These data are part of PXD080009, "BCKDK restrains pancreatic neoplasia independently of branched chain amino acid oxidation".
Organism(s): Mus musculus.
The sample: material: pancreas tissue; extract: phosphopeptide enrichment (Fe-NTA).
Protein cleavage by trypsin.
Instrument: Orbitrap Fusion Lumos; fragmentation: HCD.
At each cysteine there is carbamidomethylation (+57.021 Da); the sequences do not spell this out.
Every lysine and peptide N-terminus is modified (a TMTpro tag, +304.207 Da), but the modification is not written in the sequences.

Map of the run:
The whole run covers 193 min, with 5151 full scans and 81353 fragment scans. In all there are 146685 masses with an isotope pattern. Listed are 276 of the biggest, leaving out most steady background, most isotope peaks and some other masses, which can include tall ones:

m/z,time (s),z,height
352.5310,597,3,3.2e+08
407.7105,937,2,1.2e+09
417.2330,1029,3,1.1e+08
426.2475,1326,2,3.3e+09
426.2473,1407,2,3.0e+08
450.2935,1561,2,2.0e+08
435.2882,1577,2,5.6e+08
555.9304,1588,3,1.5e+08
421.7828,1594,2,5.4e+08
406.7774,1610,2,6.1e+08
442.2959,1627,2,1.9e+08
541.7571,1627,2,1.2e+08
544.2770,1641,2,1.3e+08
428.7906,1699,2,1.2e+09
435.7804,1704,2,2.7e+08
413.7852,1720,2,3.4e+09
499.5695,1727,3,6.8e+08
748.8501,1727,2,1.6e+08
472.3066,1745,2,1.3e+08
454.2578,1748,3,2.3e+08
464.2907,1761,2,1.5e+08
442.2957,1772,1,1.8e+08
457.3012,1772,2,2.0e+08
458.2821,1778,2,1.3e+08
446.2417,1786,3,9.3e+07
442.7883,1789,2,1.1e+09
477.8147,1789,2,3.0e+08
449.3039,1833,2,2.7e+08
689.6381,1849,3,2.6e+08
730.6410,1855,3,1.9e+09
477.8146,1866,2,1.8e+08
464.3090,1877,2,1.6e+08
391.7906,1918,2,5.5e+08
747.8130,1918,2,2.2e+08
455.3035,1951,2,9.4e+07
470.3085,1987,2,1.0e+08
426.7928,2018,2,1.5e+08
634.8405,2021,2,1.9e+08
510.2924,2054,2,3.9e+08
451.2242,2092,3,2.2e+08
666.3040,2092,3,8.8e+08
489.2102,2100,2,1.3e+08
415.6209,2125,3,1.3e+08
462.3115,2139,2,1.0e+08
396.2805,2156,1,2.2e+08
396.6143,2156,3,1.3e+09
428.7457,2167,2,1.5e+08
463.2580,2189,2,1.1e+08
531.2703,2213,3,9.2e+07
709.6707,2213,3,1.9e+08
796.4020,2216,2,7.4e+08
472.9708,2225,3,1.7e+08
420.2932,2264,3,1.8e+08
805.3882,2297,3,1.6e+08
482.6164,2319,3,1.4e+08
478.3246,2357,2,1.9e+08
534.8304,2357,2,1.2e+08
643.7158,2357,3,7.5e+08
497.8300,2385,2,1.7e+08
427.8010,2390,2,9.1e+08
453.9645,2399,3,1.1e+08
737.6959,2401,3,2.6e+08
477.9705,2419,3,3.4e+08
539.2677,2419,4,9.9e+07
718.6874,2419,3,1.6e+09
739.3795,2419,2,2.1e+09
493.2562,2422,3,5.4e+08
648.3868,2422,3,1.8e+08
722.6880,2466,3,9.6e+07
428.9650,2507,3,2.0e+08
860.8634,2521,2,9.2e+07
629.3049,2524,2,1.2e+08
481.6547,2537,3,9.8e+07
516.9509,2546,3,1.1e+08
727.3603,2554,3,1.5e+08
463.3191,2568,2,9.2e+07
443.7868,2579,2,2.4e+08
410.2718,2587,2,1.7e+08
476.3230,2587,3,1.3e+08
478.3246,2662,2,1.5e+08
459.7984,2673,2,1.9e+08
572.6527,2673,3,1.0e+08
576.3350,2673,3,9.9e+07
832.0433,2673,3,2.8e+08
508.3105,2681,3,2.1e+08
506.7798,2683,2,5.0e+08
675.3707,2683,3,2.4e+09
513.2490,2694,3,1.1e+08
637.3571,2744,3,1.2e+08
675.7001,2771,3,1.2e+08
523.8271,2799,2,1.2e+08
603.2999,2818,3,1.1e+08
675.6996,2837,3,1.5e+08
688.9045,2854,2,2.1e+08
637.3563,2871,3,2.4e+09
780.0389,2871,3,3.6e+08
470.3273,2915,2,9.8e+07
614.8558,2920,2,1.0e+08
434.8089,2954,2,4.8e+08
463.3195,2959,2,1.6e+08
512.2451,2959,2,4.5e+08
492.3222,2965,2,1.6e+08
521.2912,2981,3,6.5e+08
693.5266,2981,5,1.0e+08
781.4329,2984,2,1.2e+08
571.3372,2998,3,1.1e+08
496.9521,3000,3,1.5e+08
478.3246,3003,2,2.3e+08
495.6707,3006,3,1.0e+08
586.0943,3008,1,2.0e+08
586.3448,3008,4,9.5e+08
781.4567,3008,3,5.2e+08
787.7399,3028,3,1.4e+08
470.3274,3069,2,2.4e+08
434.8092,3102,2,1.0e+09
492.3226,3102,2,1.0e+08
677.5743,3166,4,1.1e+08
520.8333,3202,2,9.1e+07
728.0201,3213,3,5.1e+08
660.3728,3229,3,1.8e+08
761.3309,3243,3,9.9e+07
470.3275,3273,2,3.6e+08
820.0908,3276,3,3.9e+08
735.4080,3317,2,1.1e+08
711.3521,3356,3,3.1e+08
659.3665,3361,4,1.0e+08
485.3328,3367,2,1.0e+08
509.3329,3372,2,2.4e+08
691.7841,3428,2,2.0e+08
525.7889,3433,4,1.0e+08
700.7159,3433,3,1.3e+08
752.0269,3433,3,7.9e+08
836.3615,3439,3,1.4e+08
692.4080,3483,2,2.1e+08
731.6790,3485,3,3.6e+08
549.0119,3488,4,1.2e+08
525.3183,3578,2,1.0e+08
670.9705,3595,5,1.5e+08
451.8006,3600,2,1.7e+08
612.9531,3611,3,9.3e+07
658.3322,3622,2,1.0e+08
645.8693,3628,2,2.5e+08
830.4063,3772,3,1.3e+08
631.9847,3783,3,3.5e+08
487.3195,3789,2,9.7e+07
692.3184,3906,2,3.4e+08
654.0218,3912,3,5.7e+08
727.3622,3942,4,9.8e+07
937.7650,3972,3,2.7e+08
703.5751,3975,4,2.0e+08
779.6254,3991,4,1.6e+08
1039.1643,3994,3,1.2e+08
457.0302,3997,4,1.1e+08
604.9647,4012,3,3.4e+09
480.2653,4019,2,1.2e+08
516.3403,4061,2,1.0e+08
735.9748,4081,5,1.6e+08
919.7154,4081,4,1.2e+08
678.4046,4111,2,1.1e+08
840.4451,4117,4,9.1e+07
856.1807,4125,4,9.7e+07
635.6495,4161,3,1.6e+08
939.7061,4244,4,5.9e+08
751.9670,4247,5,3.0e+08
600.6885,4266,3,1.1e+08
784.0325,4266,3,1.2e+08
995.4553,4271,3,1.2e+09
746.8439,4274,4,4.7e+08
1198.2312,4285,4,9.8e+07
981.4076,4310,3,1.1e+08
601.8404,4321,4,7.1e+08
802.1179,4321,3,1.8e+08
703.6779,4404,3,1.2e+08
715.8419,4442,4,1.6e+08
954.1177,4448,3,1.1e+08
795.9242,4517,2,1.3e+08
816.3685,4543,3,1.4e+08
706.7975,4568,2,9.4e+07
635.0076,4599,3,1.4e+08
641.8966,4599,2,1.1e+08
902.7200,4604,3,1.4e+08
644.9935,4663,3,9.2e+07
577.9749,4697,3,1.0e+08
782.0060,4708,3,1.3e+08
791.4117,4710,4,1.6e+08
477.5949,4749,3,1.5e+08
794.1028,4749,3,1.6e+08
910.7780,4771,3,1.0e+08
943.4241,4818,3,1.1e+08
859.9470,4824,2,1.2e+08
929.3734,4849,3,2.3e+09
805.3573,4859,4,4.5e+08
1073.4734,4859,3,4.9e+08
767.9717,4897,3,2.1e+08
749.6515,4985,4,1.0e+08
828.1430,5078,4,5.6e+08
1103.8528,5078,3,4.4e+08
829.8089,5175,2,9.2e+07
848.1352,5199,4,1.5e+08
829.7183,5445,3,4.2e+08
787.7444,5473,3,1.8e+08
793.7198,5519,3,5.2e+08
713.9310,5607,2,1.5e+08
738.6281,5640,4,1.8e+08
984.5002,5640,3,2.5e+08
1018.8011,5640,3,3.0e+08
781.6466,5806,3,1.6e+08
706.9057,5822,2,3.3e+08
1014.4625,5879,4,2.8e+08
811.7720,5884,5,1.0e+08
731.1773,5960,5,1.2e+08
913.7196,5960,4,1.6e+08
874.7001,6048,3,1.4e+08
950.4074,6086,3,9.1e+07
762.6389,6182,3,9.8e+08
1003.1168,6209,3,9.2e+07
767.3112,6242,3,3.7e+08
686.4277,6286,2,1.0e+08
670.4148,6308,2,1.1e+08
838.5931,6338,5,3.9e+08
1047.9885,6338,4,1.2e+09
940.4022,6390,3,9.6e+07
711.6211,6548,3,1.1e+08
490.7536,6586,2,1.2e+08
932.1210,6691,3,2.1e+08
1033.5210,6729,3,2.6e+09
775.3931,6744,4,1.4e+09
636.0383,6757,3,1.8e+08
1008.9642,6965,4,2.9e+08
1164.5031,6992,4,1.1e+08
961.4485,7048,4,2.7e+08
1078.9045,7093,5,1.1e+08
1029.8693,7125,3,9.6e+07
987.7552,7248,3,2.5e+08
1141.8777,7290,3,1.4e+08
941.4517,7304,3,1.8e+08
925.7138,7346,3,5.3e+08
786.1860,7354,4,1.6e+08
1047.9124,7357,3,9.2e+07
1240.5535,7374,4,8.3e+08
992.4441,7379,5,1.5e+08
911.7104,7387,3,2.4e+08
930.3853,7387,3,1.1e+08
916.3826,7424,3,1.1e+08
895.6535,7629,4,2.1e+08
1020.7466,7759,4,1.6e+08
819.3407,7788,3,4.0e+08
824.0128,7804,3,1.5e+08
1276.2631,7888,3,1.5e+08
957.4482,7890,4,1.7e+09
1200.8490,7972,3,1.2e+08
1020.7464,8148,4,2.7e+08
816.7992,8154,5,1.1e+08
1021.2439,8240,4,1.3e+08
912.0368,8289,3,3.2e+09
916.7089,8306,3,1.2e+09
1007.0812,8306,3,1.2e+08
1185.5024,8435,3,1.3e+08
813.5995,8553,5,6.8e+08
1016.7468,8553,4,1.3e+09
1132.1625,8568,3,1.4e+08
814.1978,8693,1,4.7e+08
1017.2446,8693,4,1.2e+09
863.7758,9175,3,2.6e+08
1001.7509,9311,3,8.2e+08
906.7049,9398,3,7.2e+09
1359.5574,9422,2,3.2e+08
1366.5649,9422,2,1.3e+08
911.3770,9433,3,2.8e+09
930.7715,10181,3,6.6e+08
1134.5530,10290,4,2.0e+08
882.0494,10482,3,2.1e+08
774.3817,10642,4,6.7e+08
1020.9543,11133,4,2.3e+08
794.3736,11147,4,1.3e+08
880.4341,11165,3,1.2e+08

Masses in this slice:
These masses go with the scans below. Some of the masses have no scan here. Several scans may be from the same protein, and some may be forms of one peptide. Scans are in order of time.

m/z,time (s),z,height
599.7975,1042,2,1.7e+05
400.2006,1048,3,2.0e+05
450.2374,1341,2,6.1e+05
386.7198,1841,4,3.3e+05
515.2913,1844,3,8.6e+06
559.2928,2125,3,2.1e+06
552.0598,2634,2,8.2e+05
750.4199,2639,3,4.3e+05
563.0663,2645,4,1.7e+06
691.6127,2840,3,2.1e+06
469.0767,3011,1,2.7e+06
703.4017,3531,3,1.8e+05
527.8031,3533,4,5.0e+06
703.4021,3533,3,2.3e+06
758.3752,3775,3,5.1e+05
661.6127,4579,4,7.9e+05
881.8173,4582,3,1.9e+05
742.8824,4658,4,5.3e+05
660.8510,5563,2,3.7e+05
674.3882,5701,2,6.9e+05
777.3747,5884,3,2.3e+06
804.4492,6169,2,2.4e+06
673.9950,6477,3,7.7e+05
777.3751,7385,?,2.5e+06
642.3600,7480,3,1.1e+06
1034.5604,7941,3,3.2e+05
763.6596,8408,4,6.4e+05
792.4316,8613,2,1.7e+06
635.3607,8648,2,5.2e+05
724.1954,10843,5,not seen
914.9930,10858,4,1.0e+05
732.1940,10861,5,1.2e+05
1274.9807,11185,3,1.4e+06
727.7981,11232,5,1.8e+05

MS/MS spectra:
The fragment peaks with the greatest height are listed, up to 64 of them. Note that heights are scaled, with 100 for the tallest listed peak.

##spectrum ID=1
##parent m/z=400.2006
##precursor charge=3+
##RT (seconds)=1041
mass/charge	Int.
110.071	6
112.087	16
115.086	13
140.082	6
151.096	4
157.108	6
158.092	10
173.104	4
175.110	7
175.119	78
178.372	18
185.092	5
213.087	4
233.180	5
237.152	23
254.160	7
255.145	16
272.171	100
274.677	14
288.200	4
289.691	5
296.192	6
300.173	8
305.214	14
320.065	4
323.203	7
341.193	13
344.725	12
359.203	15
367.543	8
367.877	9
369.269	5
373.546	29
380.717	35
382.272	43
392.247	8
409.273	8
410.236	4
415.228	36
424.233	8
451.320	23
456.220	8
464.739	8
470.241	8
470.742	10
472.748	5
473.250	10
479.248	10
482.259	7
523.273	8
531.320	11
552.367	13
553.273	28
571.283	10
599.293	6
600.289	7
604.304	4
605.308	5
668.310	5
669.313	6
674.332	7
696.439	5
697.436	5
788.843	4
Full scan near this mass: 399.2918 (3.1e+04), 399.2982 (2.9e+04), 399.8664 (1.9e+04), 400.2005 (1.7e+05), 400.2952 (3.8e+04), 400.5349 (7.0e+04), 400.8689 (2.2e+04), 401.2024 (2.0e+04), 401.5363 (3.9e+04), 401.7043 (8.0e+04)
Ions assigned:
175.119 y1 +R
272.171 y2 +P
392.247 b1 +S
274.677 b2++ +R
323.203 b3++ +P
380.717 b4++ +D
157.108 y1-H2O
158.092 y1-NH3
254.160 y2-H2O
255.145 y2-NH3
341.193 y3-H3PO4
456.220 y4-H3PO4
553.273 y5-H3PO4
531.320 b2-NH3
415.228 b5-H3PO4++
367.543 p-H3PO4+++
185.092 int PD-CO
213.087 int PD
112.087 imm R-NH3
305.214 intact tag
367.877 p-H3PO4+++ M+1
What it could be:
* SRPDS(ph)PR	secure

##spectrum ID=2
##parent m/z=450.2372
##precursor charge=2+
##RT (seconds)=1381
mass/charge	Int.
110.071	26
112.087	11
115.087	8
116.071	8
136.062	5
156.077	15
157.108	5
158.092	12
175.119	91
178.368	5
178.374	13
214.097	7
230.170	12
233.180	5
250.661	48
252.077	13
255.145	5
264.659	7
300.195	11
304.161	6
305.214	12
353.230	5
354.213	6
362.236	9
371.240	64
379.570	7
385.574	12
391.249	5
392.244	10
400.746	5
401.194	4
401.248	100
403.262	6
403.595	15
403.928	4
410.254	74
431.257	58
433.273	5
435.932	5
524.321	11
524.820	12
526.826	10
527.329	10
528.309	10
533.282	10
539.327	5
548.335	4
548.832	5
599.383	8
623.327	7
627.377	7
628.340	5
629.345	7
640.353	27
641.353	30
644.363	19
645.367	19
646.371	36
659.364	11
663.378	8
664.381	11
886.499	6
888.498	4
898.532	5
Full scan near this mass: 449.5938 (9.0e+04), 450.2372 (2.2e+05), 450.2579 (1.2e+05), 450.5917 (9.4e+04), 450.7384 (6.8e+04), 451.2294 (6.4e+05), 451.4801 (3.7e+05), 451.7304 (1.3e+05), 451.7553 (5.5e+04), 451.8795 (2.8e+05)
Ions assigned: no assignments
What it could be: no reliable match

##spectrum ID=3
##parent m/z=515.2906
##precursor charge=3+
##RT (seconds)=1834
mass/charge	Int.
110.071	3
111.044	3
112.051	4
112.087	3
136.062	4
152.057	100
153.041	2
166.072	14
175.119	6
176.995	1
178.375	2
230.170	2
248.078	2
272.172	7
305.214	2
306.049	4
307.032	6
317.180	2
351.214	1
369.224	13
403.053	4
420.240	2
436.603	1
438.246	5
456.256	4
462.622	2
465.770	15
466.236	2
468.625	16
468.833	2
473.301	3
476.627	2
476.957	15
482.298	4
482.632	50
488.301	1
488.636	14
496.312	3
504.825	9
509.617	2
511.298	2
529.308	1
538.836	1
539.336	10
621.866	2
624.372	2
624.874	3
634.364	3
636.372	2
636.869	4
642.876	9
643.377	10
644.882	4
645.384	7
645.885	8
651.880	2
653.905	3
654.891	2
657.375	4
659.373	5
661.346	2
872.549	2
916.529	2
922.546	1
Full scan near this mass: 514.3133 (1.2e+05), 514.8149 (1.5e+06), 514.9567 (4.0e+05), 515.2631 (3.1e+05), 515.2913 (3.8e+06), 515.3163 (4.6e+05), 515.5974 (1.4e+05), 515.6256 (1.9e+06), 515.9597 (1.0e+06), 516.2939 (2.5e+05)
Ions assigned:
175.119 y1 +R
272.172 y2 +P
369.224 y3 +P
504.825 b3++ +RKD
351.214 y3-H2O
438.246 y4-H3PO4
496.312 b3-NH3++
539.336 b4-H3PO4++
482.632 p-H3PO4+++
509.617 p-NH3+++
112.087 imm R-NH3
305.214 intact tag
What it could be:
* RKDS(ph)PPR	probable

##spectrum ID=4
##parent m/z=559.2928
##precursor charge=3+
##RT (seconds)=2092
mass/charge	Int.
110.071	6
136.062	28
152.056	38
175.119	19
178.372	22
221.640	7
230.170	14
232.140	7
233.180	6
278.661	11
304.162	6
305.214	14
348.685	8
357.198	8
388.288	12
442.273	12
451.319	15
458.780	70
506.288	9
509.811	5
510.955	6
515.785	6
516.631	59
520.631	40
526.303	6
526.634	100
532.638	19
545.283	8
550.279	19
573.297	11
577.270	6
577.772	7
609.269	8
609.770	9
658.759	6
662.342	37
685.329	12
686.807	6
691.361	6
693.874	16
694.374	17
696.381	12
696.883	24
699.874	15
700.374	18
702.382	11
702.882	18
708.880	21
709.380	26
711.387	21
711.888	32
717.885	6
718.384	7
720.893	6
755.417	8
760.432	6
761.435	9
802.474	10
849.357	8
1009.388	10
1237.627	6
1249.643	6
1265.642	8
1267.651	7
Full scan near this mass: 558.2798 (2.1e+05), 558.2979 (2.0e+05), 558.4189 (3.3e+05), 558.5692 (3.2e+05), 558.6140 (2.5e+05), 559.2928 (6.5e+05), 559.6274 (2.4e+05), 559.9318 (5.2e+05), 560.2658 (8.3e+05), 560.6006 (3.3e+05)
Ions assigned:
451.319 y1 +K
458.780 y5++
506.288 b2 +SN
802.474 y4-NH3
662.342 b4-H3PO4
526.634 p-H3PO4+++
305.214 intact tag
What it could be:
* SNSS(ph)PPRDK	favoured
* SNS(ph)SPPRDK	outside chance

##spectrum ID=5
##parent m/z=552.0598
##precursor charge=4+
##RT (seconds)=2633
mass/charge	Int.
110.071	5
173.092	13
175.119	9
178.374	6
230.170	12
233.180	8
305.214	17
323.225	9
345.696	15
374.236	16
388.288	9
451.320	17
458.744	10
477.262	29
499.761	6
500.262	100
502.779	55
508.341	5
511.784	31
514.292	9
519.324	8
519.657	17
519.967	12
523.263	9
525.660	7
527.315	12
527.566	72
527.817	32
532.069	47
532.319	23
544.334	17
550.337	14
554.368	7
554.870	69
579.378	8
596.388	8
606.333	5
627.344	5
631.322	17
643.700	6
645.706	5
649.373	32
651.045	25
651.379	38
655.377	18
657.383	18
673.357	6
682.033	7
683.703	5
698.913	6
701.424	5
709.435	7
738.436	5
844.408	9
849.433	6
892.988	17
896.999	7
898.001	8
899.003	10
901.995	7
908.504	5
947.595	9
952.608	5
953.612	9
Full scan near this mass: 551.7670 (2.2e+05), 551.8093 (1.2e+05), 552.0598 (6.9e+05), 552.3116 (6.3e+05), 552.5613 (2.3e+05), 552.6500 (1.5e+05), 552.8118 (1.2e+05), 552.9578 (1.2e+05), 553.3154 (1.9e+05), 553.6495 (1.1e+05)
Ions assigned:
451.320 y1 +K
579.378 y2 +Q
554.870 y4++ +PK
477.262 b2 +GD
345.696 b4++ +GR
458.744 b6++ +PE
596.388 y5-H3PO4++
709.435 y7-H3PO4++
673.357 b4-NH3
500.262 b7-H3PO4++
527.566 p-H3PO4++++
305.214 intact tag
527.817 p-H3PO4++++ M+1
What it could be:
* GDGRPET(ph)PKQK	probable

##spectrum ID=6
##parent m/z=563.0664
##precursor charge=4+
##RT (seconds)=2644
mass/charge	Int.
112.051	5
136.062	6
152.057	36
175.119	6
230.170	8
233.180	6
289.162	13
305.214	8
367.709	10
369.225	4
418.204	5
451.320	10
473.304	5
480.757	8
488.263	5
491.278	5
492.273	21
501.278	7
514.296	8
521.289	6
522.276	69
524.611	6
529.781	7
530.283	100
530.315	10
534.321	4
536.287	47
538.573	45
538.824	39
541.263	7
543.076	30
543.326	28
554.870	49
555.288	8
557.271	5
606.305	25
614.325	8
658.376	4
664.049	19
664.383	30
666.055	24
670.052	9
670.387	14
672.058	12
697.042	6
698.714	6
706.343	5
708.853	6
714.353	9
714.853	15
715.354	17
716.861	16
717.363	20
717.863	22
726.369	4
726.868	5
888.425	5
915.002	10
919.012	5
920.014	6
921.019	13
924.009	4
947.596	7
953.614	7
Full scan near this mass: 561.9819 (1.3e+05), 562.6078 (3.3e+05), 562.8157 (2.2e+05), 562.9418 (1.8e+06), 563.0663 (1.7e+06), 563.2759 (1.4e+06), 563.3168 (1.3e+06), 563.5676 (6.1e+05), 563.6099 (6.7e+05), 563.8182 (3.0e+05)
Ions assigned:
451.320 y1 +K
554.870 y4++ +PKQ
521.289 b2 +SE
367.709 b4++ +GR
480.757 b6++ +PE
522.276 b7-H3PO4++
538.573 p-H3PO4++++
305.214 intact tag
538.824 p-H3PO4++++ M+1
What it could be:
* SEGRPET(ph)PKQK	secure

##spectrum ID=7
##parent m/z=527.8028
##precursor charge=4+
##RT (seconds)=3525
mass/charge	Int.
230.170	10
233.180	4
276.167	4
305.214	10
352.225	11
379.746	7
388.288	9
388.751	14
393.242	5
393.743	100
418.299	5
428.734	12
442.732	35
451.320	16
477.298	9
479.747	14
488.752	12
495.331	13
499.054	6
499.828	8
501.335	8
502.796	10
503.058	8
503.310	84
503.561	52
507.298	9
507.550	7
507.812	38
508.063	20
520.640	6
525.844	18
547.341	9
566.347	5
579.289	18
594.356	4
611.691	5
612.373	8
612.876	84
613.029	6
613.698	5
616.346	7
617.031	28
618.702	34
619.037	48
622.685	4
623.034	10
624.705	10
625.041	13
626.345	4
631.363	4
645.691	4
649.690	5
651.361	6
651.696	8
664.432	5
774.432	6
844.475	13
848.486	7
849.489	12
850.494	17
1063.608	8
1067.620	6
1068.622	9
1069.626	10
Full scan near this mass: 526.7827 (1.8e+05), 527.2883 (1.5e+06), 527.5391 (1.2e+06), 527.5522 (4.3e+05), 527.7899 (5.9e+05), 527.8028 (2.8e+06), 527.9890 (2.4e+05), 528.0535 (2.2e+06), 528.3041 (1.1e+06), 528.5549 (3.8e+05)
Ions assigned:
451.320 y1 +K
566.347 y2 +D
499.828 y3++ +K
612.876 y5++ +PE
418.299 b1 +L
547.341 b2 +E
352.225 b3++ +R
442.732 b4++ +T(ph)
393.743 b4-H3PO4++
503.310 p-H3PO4++++
774.432 int PEKD
305.214 intact tag
503.561 p-H3PO4++++ M+1
What it could be:
* LERT(ph)PEKDK	secure

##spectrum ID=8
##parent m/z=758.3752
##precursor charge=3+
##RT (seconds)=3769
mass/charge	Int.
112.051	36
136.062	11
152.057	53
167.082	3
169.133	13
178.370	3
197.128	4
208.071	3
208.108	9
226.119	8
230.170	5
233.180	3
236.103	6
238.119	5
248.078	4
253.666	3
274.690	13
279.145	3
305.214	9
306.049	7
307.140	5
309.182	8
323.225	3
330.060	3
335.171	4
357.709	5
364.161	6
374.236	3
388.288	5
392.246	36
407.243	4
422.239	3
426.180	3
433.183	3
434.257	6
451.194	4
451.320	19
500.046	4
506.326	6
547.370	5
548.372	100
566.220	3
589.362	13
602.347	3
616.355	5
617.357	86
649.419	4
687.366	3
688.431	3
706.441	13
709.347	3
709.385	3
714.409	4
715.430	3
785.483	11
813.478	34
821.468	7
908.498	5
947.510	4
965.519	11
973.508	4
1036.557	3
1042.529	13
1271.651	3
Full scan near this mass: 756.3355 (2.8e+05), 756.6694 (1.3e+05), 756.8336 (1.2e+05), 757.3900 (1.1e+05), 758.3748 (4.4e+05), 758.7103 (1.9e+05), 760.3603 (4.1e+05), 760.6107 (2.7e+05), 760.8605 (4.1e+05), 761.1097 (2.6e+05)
Ions assigned:
451.320 y1 +K
548.372 y2 +P
274.690 y2++
649.419 y3 +T
706.441 y4 +G
821.468 y5 +D
908.498 y6 +S
965.519 y7 +G
1036.557 y8 +A
392.246 b1 +S
617.357 b3 +PQ
714.409 b4 +P
813.478 b5 +V
973.508 b6 +C
688.431 y4-H2O
947.510 y7-H2O
1042.529 b7-H3PO4
589.362 a3
785.483 a5
169.133 int PV-CO
197.128 int PV
226.119 int PQ
422.239 int PQPV
305.214 intact tag
What it could be:
* SPQPVCS(ph)PAGSDGTPK	secure

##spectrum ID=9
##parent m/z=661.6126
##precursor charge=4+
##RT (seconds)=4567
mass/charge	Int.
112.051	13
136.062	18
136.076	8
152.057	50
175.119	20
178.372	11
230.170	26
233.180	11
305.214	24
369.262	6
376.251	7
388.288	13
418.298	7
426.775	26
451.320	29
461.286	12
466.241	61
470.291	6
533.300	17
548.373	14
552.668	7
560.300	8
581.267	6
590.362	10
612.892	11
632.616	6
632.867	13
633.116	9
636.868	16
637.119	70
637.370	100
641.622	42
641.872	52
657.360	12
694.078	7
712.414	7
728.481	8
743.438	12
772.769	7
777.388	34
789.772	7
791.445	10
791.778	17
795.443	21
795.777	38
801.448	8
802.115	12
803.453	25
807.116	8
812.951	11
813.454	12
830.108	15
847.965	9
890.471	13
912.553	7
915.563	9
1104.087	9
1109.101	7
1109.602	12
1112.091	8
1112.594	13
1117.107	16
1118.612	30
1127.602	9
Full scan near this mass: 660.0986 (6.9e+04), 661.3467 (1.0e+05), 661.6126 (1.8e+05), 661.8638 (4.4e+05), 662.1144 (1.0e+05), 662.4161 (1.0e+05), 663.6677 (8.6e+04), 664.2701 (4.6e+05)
Ions assigned:
175.119 y1 +R
466.241 y3 +QY
581.267 y4 +D
777.388 y6 +PV
890.471 y7 +L
712.414 y9++ +TK
812.951 y11++ +SN
369.262 b1++ +K
426.775 b2++ +D
461.286 b3-H3PO4++
637.119 p-H3PO4++++
657.360 p-NH3++++
136.076 imm Y
305.214 intact tag
637.370 p-H3PO4++++ M+1
813.454 y11++ M+1
What it could be:
* KDS(ph)SNTKLPVDQYR	probable
* KDSS(ph)NTKLPVDQYR	outside chance

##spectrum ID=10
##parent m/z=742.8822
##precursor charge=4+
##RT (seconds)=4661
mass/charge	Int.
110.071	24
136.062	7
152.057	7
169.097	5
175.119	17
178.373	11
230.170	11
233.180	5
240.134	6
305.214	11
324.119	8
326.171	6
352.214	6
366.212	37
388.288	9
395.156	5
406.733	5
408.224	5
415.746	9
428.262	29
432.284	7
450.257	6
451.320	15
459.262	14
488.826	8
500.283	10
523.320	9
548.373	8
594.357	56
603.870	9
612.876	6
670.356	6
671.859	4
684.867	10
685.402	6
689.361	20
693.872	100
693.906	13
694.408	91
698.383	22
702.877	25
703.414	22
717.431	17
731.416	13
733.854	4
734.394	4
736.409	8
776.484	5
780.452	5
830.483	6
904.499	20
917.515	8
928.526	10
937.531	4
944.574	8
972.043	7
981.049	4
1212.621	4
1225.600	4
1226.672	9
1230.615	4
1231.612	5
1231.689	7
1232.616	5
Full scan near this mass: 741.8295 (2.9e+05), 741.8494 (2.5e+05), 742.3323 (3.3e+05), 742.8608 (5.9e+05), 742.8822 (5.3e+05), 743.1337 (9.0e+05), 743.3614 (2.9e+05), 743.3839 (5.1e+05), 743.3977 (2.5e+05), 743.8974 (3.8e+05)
Ions assigned:
175.119 y1 +R
428.262 y4 +PGV
523.320 b2 +FA
594.357 b3 +A
731.416 b4 +H
366.212 b4++
830.483 b5 +V
415.746 b5++
917.515 b6 +S
459.262 b6++
736.409 y8-H3PO4
904.499 y10-H3PO4
717.431 y12-H3PO4++
450.257 b6-H2O++
670.356 b11-H3PO4++
240.134 int APA
408.224 int PAPAA
110.071 imm H
305.214 intact tag
What it could be:
* FAAHVSPAQGS(ph)PKPAPAAS(ph)PGVR	favoured
* FAAHVS(ph)PAQGSPKPAPAAS(ph)PGVR	outside chance

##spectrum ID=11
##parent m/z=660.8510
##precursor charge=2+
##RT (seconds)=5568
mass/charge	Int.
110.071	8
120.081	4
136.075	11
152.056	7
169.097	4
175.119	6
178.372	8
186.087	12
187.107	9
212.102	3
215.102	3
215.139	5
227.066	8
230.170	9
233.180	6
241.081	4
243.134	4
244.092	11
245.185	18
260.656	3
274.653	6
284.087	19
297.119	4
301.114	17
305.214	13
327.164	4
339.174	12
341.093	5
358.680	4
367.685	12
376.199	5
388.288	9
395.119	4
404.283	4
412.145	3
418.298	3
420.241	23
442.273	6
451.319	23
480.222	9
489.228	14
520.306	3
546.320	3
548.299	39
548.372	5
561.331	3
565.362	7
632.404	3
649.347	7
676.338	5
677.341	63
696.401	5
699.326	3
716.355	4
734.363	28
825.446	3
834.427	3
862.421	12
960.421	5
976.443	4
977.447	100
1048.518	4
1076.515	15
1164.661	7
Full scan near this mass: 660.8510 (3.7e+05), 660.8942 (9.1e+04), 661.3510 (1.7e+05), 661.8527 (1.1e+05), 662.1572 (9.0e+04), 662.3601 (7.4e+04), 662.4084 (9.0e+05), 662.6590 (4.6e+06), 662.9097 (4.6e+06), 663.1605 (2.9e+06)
Ions assigned:
245.185 y2 +LL
420.241 b1 +D
548.299 b2 +Q
677.341 b3 +E
734.363 b4 +G
862.421 b5 +Q
977.447 b6 +D
1076.515 b7 +V
716.355 b4-H2O
960.421 b6-NH3
520.306 a2
649.347 a3
834.427 a5
1048.518 a7
186.087 int GQ
187.107 int DV-CO
215.102 int DV
244.092 int QD
301.114 int GQD
305.214 intact tag
What it could be:
* DQEGQDVLL	secure

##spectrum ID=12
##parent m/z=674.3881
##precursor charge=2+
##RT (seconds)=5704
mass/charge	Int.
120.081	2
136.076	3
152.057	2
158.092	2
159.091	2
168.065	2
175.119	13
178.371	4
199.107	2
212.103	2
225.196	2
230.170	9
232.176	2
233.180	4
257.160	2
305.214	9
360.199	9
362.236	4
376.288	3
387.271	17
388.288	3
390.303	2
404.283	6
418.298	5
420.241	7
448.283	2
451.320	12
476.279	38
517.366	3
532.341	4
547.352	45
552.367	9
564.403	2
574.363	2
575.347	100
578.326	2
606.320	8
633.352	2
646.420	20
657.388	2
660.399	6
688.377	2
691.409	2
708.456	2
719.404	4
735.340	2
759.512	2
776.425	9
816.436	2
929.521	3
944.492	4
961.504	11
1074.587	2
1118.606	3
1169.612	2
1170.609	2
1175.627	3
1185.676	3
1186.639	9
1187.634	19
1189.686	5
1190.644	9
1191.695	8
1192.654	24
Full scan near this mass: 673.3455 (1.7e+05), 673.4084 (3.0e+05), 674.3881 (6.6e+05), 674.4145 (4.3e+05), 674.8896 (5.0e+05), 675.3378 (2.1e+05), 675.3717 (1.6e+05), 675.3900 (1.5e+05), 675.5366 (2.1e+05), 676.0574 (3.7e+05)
Ions assigned:
175.119 y1 +R
387.271 y3 +IV
688.377 y5 +WD
816.436 y6 +Q
944.492 y7 +Q
404.283 b1 +V
532.341 b2 +Q
660.399 b3 +Q
961.504 b5 +WD
1074.587 b6 +I
158.092 y1-NH3
257.160 y2-NH3
376.288 a1
159.091 imm W
305.214 intact tag
What it could be:
* VQQWDIVR	probable

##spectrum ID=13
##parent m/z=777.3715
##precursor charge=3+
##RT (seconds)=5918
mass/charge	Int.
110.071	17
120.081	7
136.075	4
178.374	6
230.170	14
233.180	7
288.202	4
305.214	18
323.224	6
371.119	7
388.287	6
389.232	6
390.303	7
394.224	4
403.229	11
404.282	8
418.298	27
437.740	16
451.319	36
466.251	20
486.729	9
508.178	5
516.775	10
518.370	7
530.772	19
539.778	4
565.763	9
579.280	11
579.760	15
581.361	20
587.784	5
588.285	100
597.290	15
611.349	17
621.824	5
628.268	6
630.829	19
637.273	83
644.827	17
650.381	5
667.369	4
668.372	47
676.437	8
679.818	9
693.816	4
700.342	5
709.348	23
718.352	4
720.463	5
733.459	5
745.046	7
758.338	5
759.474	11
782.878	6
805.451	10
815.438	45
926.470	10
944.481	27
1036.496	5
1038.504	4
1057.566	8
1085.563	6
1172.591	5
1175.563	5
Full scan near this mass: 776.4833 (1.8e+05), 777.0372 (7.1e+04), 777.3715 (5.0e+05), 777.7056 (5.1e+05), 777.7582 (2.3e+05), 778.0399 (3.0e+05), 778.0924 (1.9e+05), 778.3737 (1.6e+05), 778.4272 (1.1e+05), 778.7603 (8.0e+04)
Ions assigned:
451.319 y1 +K
611.349 y2 +C
668.372 y3 +G
815.438 y4 +F
944.481 y5 +E
1057.566 y6 +I
1172.591 y7 +D
418.298 b1 +I
581.361 b2 +Y
805.451 b4 +SH
403.229 b4++
486.729 b5++ +S(ph)
579.760 b7++ +GE
637.273 b8++ +D
693.816 b9++ +I
758.338 b10++ +E
926.470 y5-H2O
650.381 b3-H2O
394.224 b4-H2O++
437.740 b5-H3PO4++
466.251 b6-H3PO4++
530.772 b7-H3PO4++
1175.563 b8-H3PO4
588.285 b8-H3PO4++
628.268 b8-H2O++
644.827 b9-H3PO4++
709.348 b10-H3PO4++
782.878 b11-H3PO4++
390.303 a1
110.071 imm H
120.081 imm F
136.075 imm Y
305.214 intact tag
What it could be:
* IYSHS(ph)GEDIEFGCK	favoured
* IYS(ph)HSGEDIEFGCK	outside chance

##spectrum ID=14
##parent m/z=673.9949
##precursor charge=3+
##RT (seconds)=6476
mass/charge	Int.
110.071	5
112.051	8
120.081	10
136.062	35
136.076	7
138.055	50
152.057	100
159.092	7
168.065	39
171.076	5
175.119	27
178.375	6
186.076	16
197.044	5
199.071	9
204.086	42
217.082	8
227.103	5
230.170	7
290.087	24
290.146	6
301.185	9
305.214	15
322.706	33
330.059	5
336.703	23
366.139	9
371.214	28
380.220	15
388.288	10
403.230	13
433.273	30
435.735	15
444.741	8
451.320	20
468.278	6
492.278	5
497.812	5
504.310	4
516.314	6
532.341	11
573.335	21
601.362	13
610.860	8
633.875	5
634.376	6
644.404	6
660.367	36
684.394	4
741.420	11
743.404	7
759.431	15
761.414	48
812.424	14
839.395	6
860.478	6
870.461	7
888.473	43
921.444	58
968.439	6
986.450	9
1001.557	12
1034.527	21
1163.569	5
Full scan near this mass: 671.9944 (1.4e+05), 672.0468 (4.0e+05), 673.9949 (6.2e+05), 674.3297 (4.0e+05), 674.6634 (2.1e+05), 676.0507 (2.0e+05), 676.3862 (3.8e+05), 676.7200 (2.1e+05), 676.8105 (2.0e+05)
Ions assigned:
175.119 y1 +R
290.146 y2 +D
403.230 y3 +L
516.314 y4 +I
573.335 y5 +G
660.367 y6 +S
761.414 y7 +T
921.444 y8 +C
1034.527 y9 +L
1163.569 y10 +E
433.273 b1 +Q
532.341 b2 +V
986.450 b6
743.404 y7-H2O
601.362 b3-H3PO4
759.431 b5-H3PO4
839.395 b5-H2O
888.473 b6-H3PO4
968.439 b6-H2O
1001.557 b7-H3PO4
305.214 intact tag
What it could be:
* QVS(ph)ASELCTSGILDR	secure

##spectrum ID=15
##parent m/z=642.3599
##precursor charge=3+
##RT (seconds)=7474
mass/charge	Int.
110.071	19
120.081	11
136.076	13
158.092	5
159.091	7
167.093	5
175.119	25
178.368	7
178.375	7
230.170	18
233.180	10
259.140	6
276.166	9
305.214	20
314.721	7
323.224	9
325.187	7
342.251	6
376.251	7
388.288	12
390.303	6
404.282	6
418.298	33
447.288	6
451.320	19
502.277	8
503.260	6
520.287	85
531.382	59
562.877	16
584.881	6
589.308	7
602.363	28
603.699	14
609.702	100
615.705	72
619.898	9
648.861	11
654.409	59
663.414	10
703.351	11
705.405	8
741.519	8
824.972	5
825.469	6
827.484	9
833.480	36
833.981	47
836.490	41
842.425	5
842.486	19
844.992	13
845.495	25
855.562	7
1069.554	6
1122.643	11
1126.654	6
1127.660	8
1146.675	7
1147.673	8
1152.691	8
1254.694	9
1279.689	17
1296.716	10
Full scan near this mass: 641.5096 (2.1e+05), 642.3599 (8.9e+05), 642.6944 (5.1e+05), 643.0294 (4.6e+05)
Ions assigned:
175.119 y1 +R
276.166 y2 +T
520.287 y4 +PF
418.298 b1 +L
531.382 b2 +L
741.519 b4 +PL
855.562 b5 +N
562.877 b7++ +IR
619.898 b8++ +N
158.092 y1-NH3
259.140 y2-NH3
502.277 y4-H2O
503.260 y4-NH3
589.308 y5-H3PO4
703.351 y6-H3PO4
1296.716 y11-H3PO4
648.861 y11-H3PO4++
705.405 y12-H3PO4++
654.409 b9-H3PO4++
390.303 a1
609.702 p-H3PO4+++
325.187 int PLN
120.081 imm F
305.214 intact tag
What it could be:
* LLPLNIRNS(ph)PFTR	secure

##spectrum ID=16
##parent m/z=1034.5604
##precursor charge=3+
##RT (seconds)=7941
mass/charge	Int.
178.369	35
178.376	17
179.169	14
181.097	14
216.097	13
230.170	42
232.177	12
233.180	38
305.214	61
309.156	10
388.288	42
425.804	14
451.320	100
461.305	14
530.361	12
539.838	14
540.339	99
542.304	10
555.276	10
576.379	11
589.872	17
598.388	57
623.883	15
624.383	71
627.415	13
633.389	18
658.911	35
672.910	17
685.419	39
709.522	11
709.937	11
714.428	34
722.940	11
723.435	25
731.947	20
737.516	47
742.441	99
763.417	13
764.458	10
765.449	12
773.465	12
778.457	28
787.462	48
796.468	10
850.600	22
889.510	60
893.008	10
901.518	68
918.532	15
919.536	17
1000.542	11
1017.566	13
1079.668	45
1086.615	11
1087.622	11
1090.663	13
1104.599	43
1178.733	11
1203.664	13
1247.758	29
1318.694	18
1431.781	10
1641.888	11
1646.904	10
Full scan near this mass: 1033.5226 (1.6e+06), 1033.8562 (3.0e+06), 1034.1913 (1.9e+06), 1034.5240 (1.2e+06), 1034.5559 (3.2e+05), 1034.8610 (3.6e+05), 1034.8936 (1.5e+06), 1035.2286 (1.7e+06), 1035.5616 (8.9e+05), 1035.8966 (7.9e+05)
Ions assigned: no assignments
What it could be: no confident match

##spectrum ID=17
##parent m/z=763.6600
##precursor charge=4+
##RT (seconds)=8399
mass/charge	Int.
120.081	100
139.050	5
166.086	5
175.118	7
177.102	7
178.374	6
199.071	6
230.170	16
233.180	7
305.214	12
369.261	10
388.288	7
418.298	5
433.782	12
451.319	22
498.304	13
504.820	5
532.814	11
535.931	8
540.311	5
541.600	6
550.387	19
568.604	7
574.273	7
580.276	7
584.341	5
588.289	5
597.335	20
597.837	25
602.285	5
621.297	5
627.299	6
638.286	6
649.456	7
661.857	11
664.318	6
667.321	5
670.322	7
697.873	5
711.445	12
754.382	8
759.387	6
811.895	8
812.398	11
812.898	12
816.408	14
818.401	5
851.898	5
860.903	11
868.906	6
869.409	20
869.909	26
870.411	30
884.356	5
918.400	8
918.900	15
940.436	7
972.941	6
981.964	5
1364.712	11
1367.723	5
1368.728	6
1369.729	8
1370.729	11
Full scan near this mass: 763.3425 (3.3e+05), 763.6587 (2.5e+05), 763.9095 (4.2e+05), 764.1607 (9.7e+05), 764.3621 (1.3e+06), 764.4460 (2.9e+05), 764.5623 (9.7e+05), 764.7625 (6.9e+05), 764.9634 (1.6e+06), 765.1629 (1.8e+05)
Ions assigned:
451.319 y1 +K
550.387 y2 +V
649.456 y3 +V
711.445 b4
759.387 b12++
816.408 b13++ +N
981.964 b16++ +MAE
540.311 b8-H3PO4++
305.214 intact tag
What it could be:
* VHGLPTTS(ph)PSGVNMAELAQQVVK	favoured
* VHGLPTT(ph)SPSGVNMAELAQQVVK	outside chance
* VHGLPT(ph)TSPSGVNMAELAQQVVK	outside chance

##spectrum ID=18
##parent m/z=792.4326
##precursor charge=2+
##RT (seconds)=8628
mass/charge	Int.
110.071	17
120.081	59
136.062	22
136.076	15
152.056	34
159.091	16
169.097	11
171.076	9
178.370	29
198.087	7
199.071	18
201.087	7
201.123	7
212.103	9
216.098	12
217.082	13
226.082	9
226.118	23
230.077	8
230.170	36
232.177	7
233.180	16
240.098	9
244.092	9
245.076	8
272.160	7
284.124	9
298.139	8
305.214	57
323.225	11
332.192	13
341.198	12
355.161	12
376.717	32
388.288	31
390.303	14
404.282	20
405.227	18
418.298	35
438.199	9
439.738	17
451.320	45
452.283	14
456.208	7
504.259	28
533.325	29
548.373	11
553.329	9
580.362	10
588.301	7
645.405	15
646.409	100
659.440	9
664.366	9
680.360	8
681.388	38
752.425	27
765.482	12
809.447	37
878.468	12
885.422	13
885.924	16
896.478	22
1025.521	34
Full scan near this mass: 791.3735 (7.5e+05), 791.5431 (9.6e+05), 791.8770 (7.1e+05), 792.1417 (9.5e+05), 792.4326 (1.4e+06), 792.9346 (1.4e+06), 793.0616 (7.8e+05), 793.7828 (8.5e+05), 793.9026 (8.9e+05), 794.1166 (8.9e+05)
Ions assigned:
452.283 b1 +F
553.329 b2 +T
681.388 b3 +Q
752.425 b4 +A
809.447 b5 +G
896.478 b6 +S
1025.521 b7 +E
664.366 b3-NH3
878.468 b6-H2O
198.087 int AGS-H2O
216.098 int AGS
272.160 int SAL
120.081 imm F
305.214 intact tag
What it could be:
* FTQAGSEVSALLG	secure

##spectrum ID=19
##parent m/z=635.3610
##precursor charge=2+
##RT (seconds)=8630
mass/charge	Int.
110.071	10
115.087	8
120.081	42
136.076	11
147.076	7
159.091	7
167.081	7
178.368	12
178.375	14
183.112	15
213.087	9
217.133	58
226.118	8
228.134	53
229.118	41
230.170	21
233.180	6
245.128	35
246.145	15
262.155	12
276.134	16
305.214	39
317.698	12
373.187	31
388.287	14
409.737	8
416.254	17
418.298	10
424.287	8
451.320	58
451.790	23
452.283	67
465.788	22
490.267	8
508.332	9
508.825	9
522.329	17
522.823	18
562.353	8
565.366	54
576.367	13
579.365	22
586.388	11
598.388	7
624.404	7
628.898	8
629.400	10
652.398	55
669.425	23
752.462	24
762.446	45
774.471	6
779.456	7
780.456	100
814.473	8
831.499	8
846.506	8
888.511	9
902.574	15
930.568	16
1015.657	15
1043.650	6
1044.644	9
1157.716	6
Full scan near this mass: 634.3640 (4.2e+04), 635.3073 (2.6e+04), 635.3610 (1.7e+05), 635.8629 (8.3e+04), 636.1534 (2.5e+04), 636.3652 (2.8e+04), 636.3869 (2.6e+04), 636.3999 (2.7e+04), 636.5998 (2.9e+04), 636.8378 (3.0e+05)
Ions assigned:
246.145 y2 +QV
490.267 y4 +PF
452.283 b1 +F
565.366 b2 +L
652.398 b3 +S
780.456 b4 +Q
228.134 y2-H2O
229.118 y2-NH3
762.446 b4-H2O
424.287 a1
624.404 a3
752.462 a4
373.187 int QPF
120.081 imm F
305.214 intact tag
What it could be:
* FLSQPFQV	probable

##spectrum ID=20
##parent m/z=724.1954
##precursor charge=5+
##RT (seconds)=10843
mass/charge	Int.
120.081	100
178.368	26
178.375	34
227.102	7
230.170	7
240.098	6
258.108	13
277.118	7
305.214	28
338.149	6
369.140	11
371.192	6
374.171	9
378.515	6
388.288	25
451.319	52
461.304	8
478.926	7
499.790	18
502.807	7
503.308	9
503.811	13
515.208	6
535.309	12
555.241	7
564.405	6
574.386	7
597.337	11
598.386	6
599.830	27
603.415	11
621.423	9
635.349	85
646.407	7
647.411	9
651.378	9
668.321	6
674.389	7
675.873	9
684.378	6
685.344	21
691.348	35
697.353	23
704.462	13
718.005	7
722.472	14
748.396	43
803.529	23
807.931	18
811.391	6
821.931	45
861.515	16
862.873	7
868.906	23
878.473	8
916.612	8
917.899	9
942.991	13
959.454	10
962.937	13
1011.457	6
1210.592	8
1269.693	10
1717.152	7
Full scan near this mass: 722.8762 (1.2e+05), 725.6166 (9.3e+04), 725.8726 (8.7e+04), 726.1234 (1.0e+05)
Ions assigned:
451.319 y1 +K
564.405 y2 +I
621.423 y3 +G
704.462 y4 +T(-h2o)
803.529 y5 +V
916.612 y6 +L
651.378 b3 +QFA
861.515 b5 +PI
499.790 b6++ +H
535.309 b7++ +A
599.830 b8++ +E
1269.693 b9 +A
635.349 b9++
748.396 b11++ +PE
821.931 b12++ +F
878.473 b13++ +I
942.991 b14++ +E
603.415 y3-H2O
227.102 int PE
240.098 int EQ-H2O
258.108 int EQ
277.118 int EF
371.192 int QEI
374.171 int PEF
120.081 imm F
305.214 intact tag
What it could be:
* QFAPIHAEAPEFIEMSVEQEILVT(-h2o)GIK	favoured

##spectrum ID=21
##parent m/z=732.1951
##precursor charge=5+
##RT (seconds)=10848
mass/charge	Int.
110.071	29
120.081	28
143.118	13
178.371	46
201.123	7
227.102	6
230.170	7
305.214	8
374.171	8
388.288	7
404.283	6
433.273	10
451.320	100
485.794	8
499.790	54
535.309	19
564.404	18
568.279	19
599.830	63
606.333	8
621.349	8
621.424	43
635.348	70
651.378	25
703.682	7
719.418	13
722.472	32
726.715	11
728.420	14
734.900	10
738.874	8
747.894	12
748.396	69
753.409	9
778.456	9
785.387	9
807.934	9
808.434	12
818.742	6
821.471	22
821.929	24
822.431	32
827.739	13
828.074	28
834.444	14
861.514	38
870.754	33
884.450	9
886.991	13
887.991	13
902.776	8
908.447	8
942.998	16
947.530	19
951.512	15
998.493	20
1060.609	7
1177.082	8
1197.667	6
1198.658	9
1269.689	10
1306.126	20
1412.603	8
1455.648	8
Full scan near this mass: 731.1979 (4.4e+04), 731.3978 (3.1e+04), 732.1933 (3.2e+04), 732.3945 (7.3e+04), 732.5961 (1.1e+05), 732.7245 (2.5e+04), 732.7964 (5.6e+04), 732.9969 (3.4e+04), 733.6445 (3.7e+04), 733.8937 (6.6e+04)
Ions assigned:
451.320 y1 +K
564.404 y2 +I
621.424 y3 +G
722.472 y4 +T
728.420 y10++
821.471 y12++ +SV
886.991 y13++ +M
951.512 y14++ +E
433.273 b1 +Q
651.378 b3 +FA
861.514 b5 +PI
499.790 b6++ +H
535.309 b7++ +A
1198.658 b8 +E
599.830 b8++
1269.689 b9 +A
635.348 b9++
748.396 b11++ +PE
821.929 b12++ +F
942.998 b14++ +IE
1177.082 b18++
719.418 y10-H2O++
201.123 int VT
227.102 int PE
374.171 int PEF
110.071 imm H
120.081 imm F
305.214 intact tag
822.431 b12++ M+1
What it could be:
* QFAPIHAEAPEFIEMSVEQEILVTGIK + a sodium ion in place of a proton (+21.982 Da) (site open)	probable

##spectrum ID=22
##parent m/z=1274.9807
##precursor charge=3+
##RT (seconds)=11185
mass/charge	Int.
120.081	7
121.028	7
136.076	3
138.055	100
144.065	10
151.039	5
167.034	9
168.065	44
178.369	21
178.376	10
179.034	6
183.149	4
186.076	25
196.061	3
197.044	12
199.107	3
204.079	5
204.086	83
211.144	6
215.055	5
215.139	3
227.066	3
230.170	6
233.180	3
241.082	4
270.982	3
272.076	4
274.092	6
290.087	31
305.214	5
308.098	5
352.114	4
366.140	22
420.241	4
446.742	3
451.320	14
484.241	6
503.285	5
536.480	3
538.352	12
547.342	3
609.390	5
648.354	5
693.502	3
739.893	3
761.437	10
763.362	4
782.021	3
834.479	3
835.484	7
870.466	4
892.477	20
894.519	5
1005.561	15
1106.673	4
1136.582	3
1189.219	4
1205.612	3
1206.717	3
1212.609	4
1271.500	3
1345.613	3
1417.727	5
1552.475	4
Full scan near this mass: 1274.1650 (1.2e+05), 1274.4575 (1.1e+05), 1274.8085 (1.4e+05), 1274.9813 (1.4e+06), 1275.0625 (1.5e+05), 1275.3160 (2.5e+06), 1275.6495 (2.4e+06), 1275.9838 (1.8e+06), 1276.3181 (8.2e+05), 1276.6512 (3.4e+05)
Ions assigned:
451.320 y1 +K
538.352 y2 +S
609.390 y3 +A
835.484 y5 +PE
420.241 b1 +D
648.354 b3 +LD
761.437 b4 +L
892.477 b5 +M
1005.561 b6 +L
1417.727 b10-H2O
120.081 imm F
305.214 intact tag
What it could be:
* DLDLMLLDDSLLPLASDPLFSTMS(ph)PEASK	favoured
* DLDLMLLDDSLLPLASDPLFST(ph)MSPEASK	outside chance
* DLDLMLLDDS(ph)LLPLASDPLFSTMSPEASK	outside chance
* DLDLMLLDDSLLPLASDPLFS(ph)TMSPEASK	outside chance

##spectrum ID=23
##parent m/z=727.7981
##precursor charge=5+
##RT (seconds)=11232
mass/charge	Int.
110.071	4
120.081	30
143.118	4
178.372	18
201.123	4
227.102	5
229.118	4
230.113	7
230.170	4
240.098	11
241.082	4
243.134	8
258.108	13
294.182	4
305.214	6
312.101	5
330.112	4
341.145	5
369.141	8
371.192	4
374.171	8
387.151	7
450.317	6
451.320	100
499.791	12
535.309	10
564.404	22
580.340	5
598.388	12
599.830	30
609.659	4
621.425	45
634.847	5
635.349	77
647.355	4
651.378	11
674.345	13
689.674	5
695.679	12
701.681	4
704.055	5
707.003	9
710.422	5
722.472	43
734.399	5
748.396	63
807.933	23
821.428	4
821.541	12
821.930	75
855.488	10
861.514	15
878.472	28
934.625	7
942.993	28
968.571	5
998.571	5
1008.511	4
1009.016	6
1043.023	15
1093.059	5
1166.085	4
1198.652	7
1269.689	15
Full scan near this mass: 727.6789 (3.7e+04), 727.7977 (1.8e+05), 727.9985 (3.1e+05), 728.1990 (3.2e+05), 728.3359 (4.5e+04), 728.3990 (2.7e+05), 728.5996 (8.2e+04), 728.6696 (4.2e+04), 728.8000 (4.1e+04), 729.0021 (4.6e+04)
Relative to scan 21, the neutral mass is about 21.99 Da lighter. The peaks in common include scan 21's b9++, b11++, b12++, b14++, y1, y2, y3 and y4. Shifted by that mass, divided by the ion's charge: that scan's b18++ to 1166.085.
Ions assigned:
451.320 y1 +K
564.404 y2 +I
621.425 y3 +G
722.472 y4 +T
821.541 y5 +V
934.625 y6 +L
580.340 b2 +QF
651.378 b3 +A
861.514 b5 +PI
998.571 b6 +H
499.791 b6++
535.309 b7++ +A
1198.652 b8 +E
599.830 b8++
1269.689 b9 +A
635.349 b9++
748.396 b11++ +PE
821.930 b12++ +F
878.472 b13++ +I
942.993 b14++ +E
1008.511 b15++ +M
1166.085 b18++ +SVE
1043.023 b16-H2O++
1093.059 b17-NH3++
201.123 int VT
227.102 int PE
229.118 int VE
230.113 int EQ-CO
240.098 int EQ-H2O
243.134 int IE
258.108 int EQ
369.141 int EQE-H2O
371.192 int QEI
374.171 int PEF
387.151 int EQE
110.071 imm H
120.081 imm F
305.214 intact tag
1009.016 b15++ M+1
What it could be:
* QFAPIHAEAPEFIEMSVEQEILVTGIK	secure

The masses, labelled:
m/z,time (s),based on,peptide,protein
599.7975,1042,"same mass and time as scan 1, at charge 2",SRPDS(ph)PR,Nipbl
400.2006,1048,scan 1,SRPDS(ph)PR,Nipbl
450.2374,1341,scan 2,no label,-
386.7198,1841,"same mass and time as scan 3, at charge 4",RKDS(ph)PPR,Rbbp6
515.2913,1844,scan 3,RKDS(ph)PPR,Rbbp6
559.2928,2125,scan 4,SNSS(ph)PPRDK (site uncertain),Rbbp6
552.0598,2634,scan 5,GDGRPET(ph)PKQK,Nipbl
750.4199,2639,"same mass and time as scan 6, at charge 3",SEGRPET(ph)PKQK,Nipbl
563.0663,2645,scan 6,SEGRPET(ph)PKQK,Nipbl
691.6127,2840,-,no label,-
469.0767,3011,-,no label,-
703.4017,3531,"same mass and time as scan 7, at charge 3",LERT(ph)PEKDK,Rbbp6
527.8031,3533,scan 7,LERT(ph)PEKDK,Rbbp6
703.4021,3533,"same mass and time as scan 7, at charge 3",LERT(ph)PEKDK,Rbbp6
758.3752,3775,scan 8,SPQPVCS(ph)PAGSDGTPK,Nipbl
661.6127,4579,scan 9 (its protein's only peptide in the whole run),KDS(ph)SNTKLPVDQYR (site uncertain),Triqk (rests on one peptide)
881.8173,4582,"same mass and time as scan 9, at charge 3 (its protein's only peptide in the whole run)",KDS(ph)SNTKLPVDQYR (site uncertain),Triqk (rests on one peptide)
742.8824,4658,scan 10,FAAHVSPAQGS(ph)PKPAPAAS(ph)PGVR (site uncertain),Tfeb
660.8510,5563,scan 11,DQEGQDVLL,Atp5f1b
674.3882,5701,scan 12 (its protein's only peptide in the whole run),VQQWDIVR,Tmed11 (rests on one peptide)
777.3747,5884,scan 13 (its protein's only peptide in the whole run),IYSHS(ph)GEDIEFGCK (site uncertain),Cfh (rests on one peptide)
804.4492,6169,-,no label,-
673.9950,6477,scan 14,QVS(ph)ASELCTSGILDR,Eppk1
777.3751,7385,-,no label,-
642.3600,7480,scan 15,LLPLNIRNS(ph)PFTR,Rbbp6
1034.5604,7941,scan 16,no label,-
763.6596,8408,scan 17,VHGLPTTS(ph)PSGVNMAELAQQVVK (site uncertain),Tfeb
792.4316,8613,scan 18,FTQAGSEVSALLG,Atp5f1b
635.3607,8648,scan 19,FLSQPFQV,Atp5f1b
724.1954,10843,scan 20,QFAPIHAEAPEFIEMSVEQEILVT(-h2o)GIK (uncertain),"Atp5f1b, if the peptide is right"
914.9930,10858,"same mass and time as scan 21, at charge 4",QFAPIHAEAPEFIEMSVEQEILVTGIK + a sodium ion in place of a proton (+21.982 Da) (site open),Atp5f1b
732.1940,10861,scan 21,QFAPIHAEAPEFIEMSVEQEILVTGIK with a sodium ion in place of a proton (+21.982 Da) (unlocalised),Atp5f1b
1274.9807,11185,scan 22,DLDLMLLDDSLLPLASDPLFSTMS(ph)PEASK (site uncertain),Tfeb
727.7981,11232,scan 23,QFAPIHAEAPEFIEMSVEQEILVTGIK,Atp5f1b

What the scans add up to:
- Scans 1, 5, 6 and 8: 4 peptides of Nipped-B-like protein (Nipbl, Q6KCD5). These scans cover residues 274-289, 718-739 and 885-891 of its 2798 residues.
- Scans 3, 4, 7 and 15: 4 peptides of E3 ubiquitin-protein ligase RBBP6 (Rbbp6, P97868). These scans cover residues 866-878, 1191-1199, 1498-1504 and 1532-1540 of its 1790 residues.
- Scans 10, 17 and 22: 3 peptides of Transcription factor EB (Tfeb, Q9R210). These scans cover residues 103-125, 324-346 and 431-459 of its 475 residues.
- Scans 11, 18, 19, 21 and 23: 4 peptides of ATP synthase F(1) complex catalytic subunit beta, mitochondrial (Atp5f1b, P56480). These scans cover residues 162-188, 295-303, 311-323 and 463-470 of its 529 residues. Scan 20 may belong here too.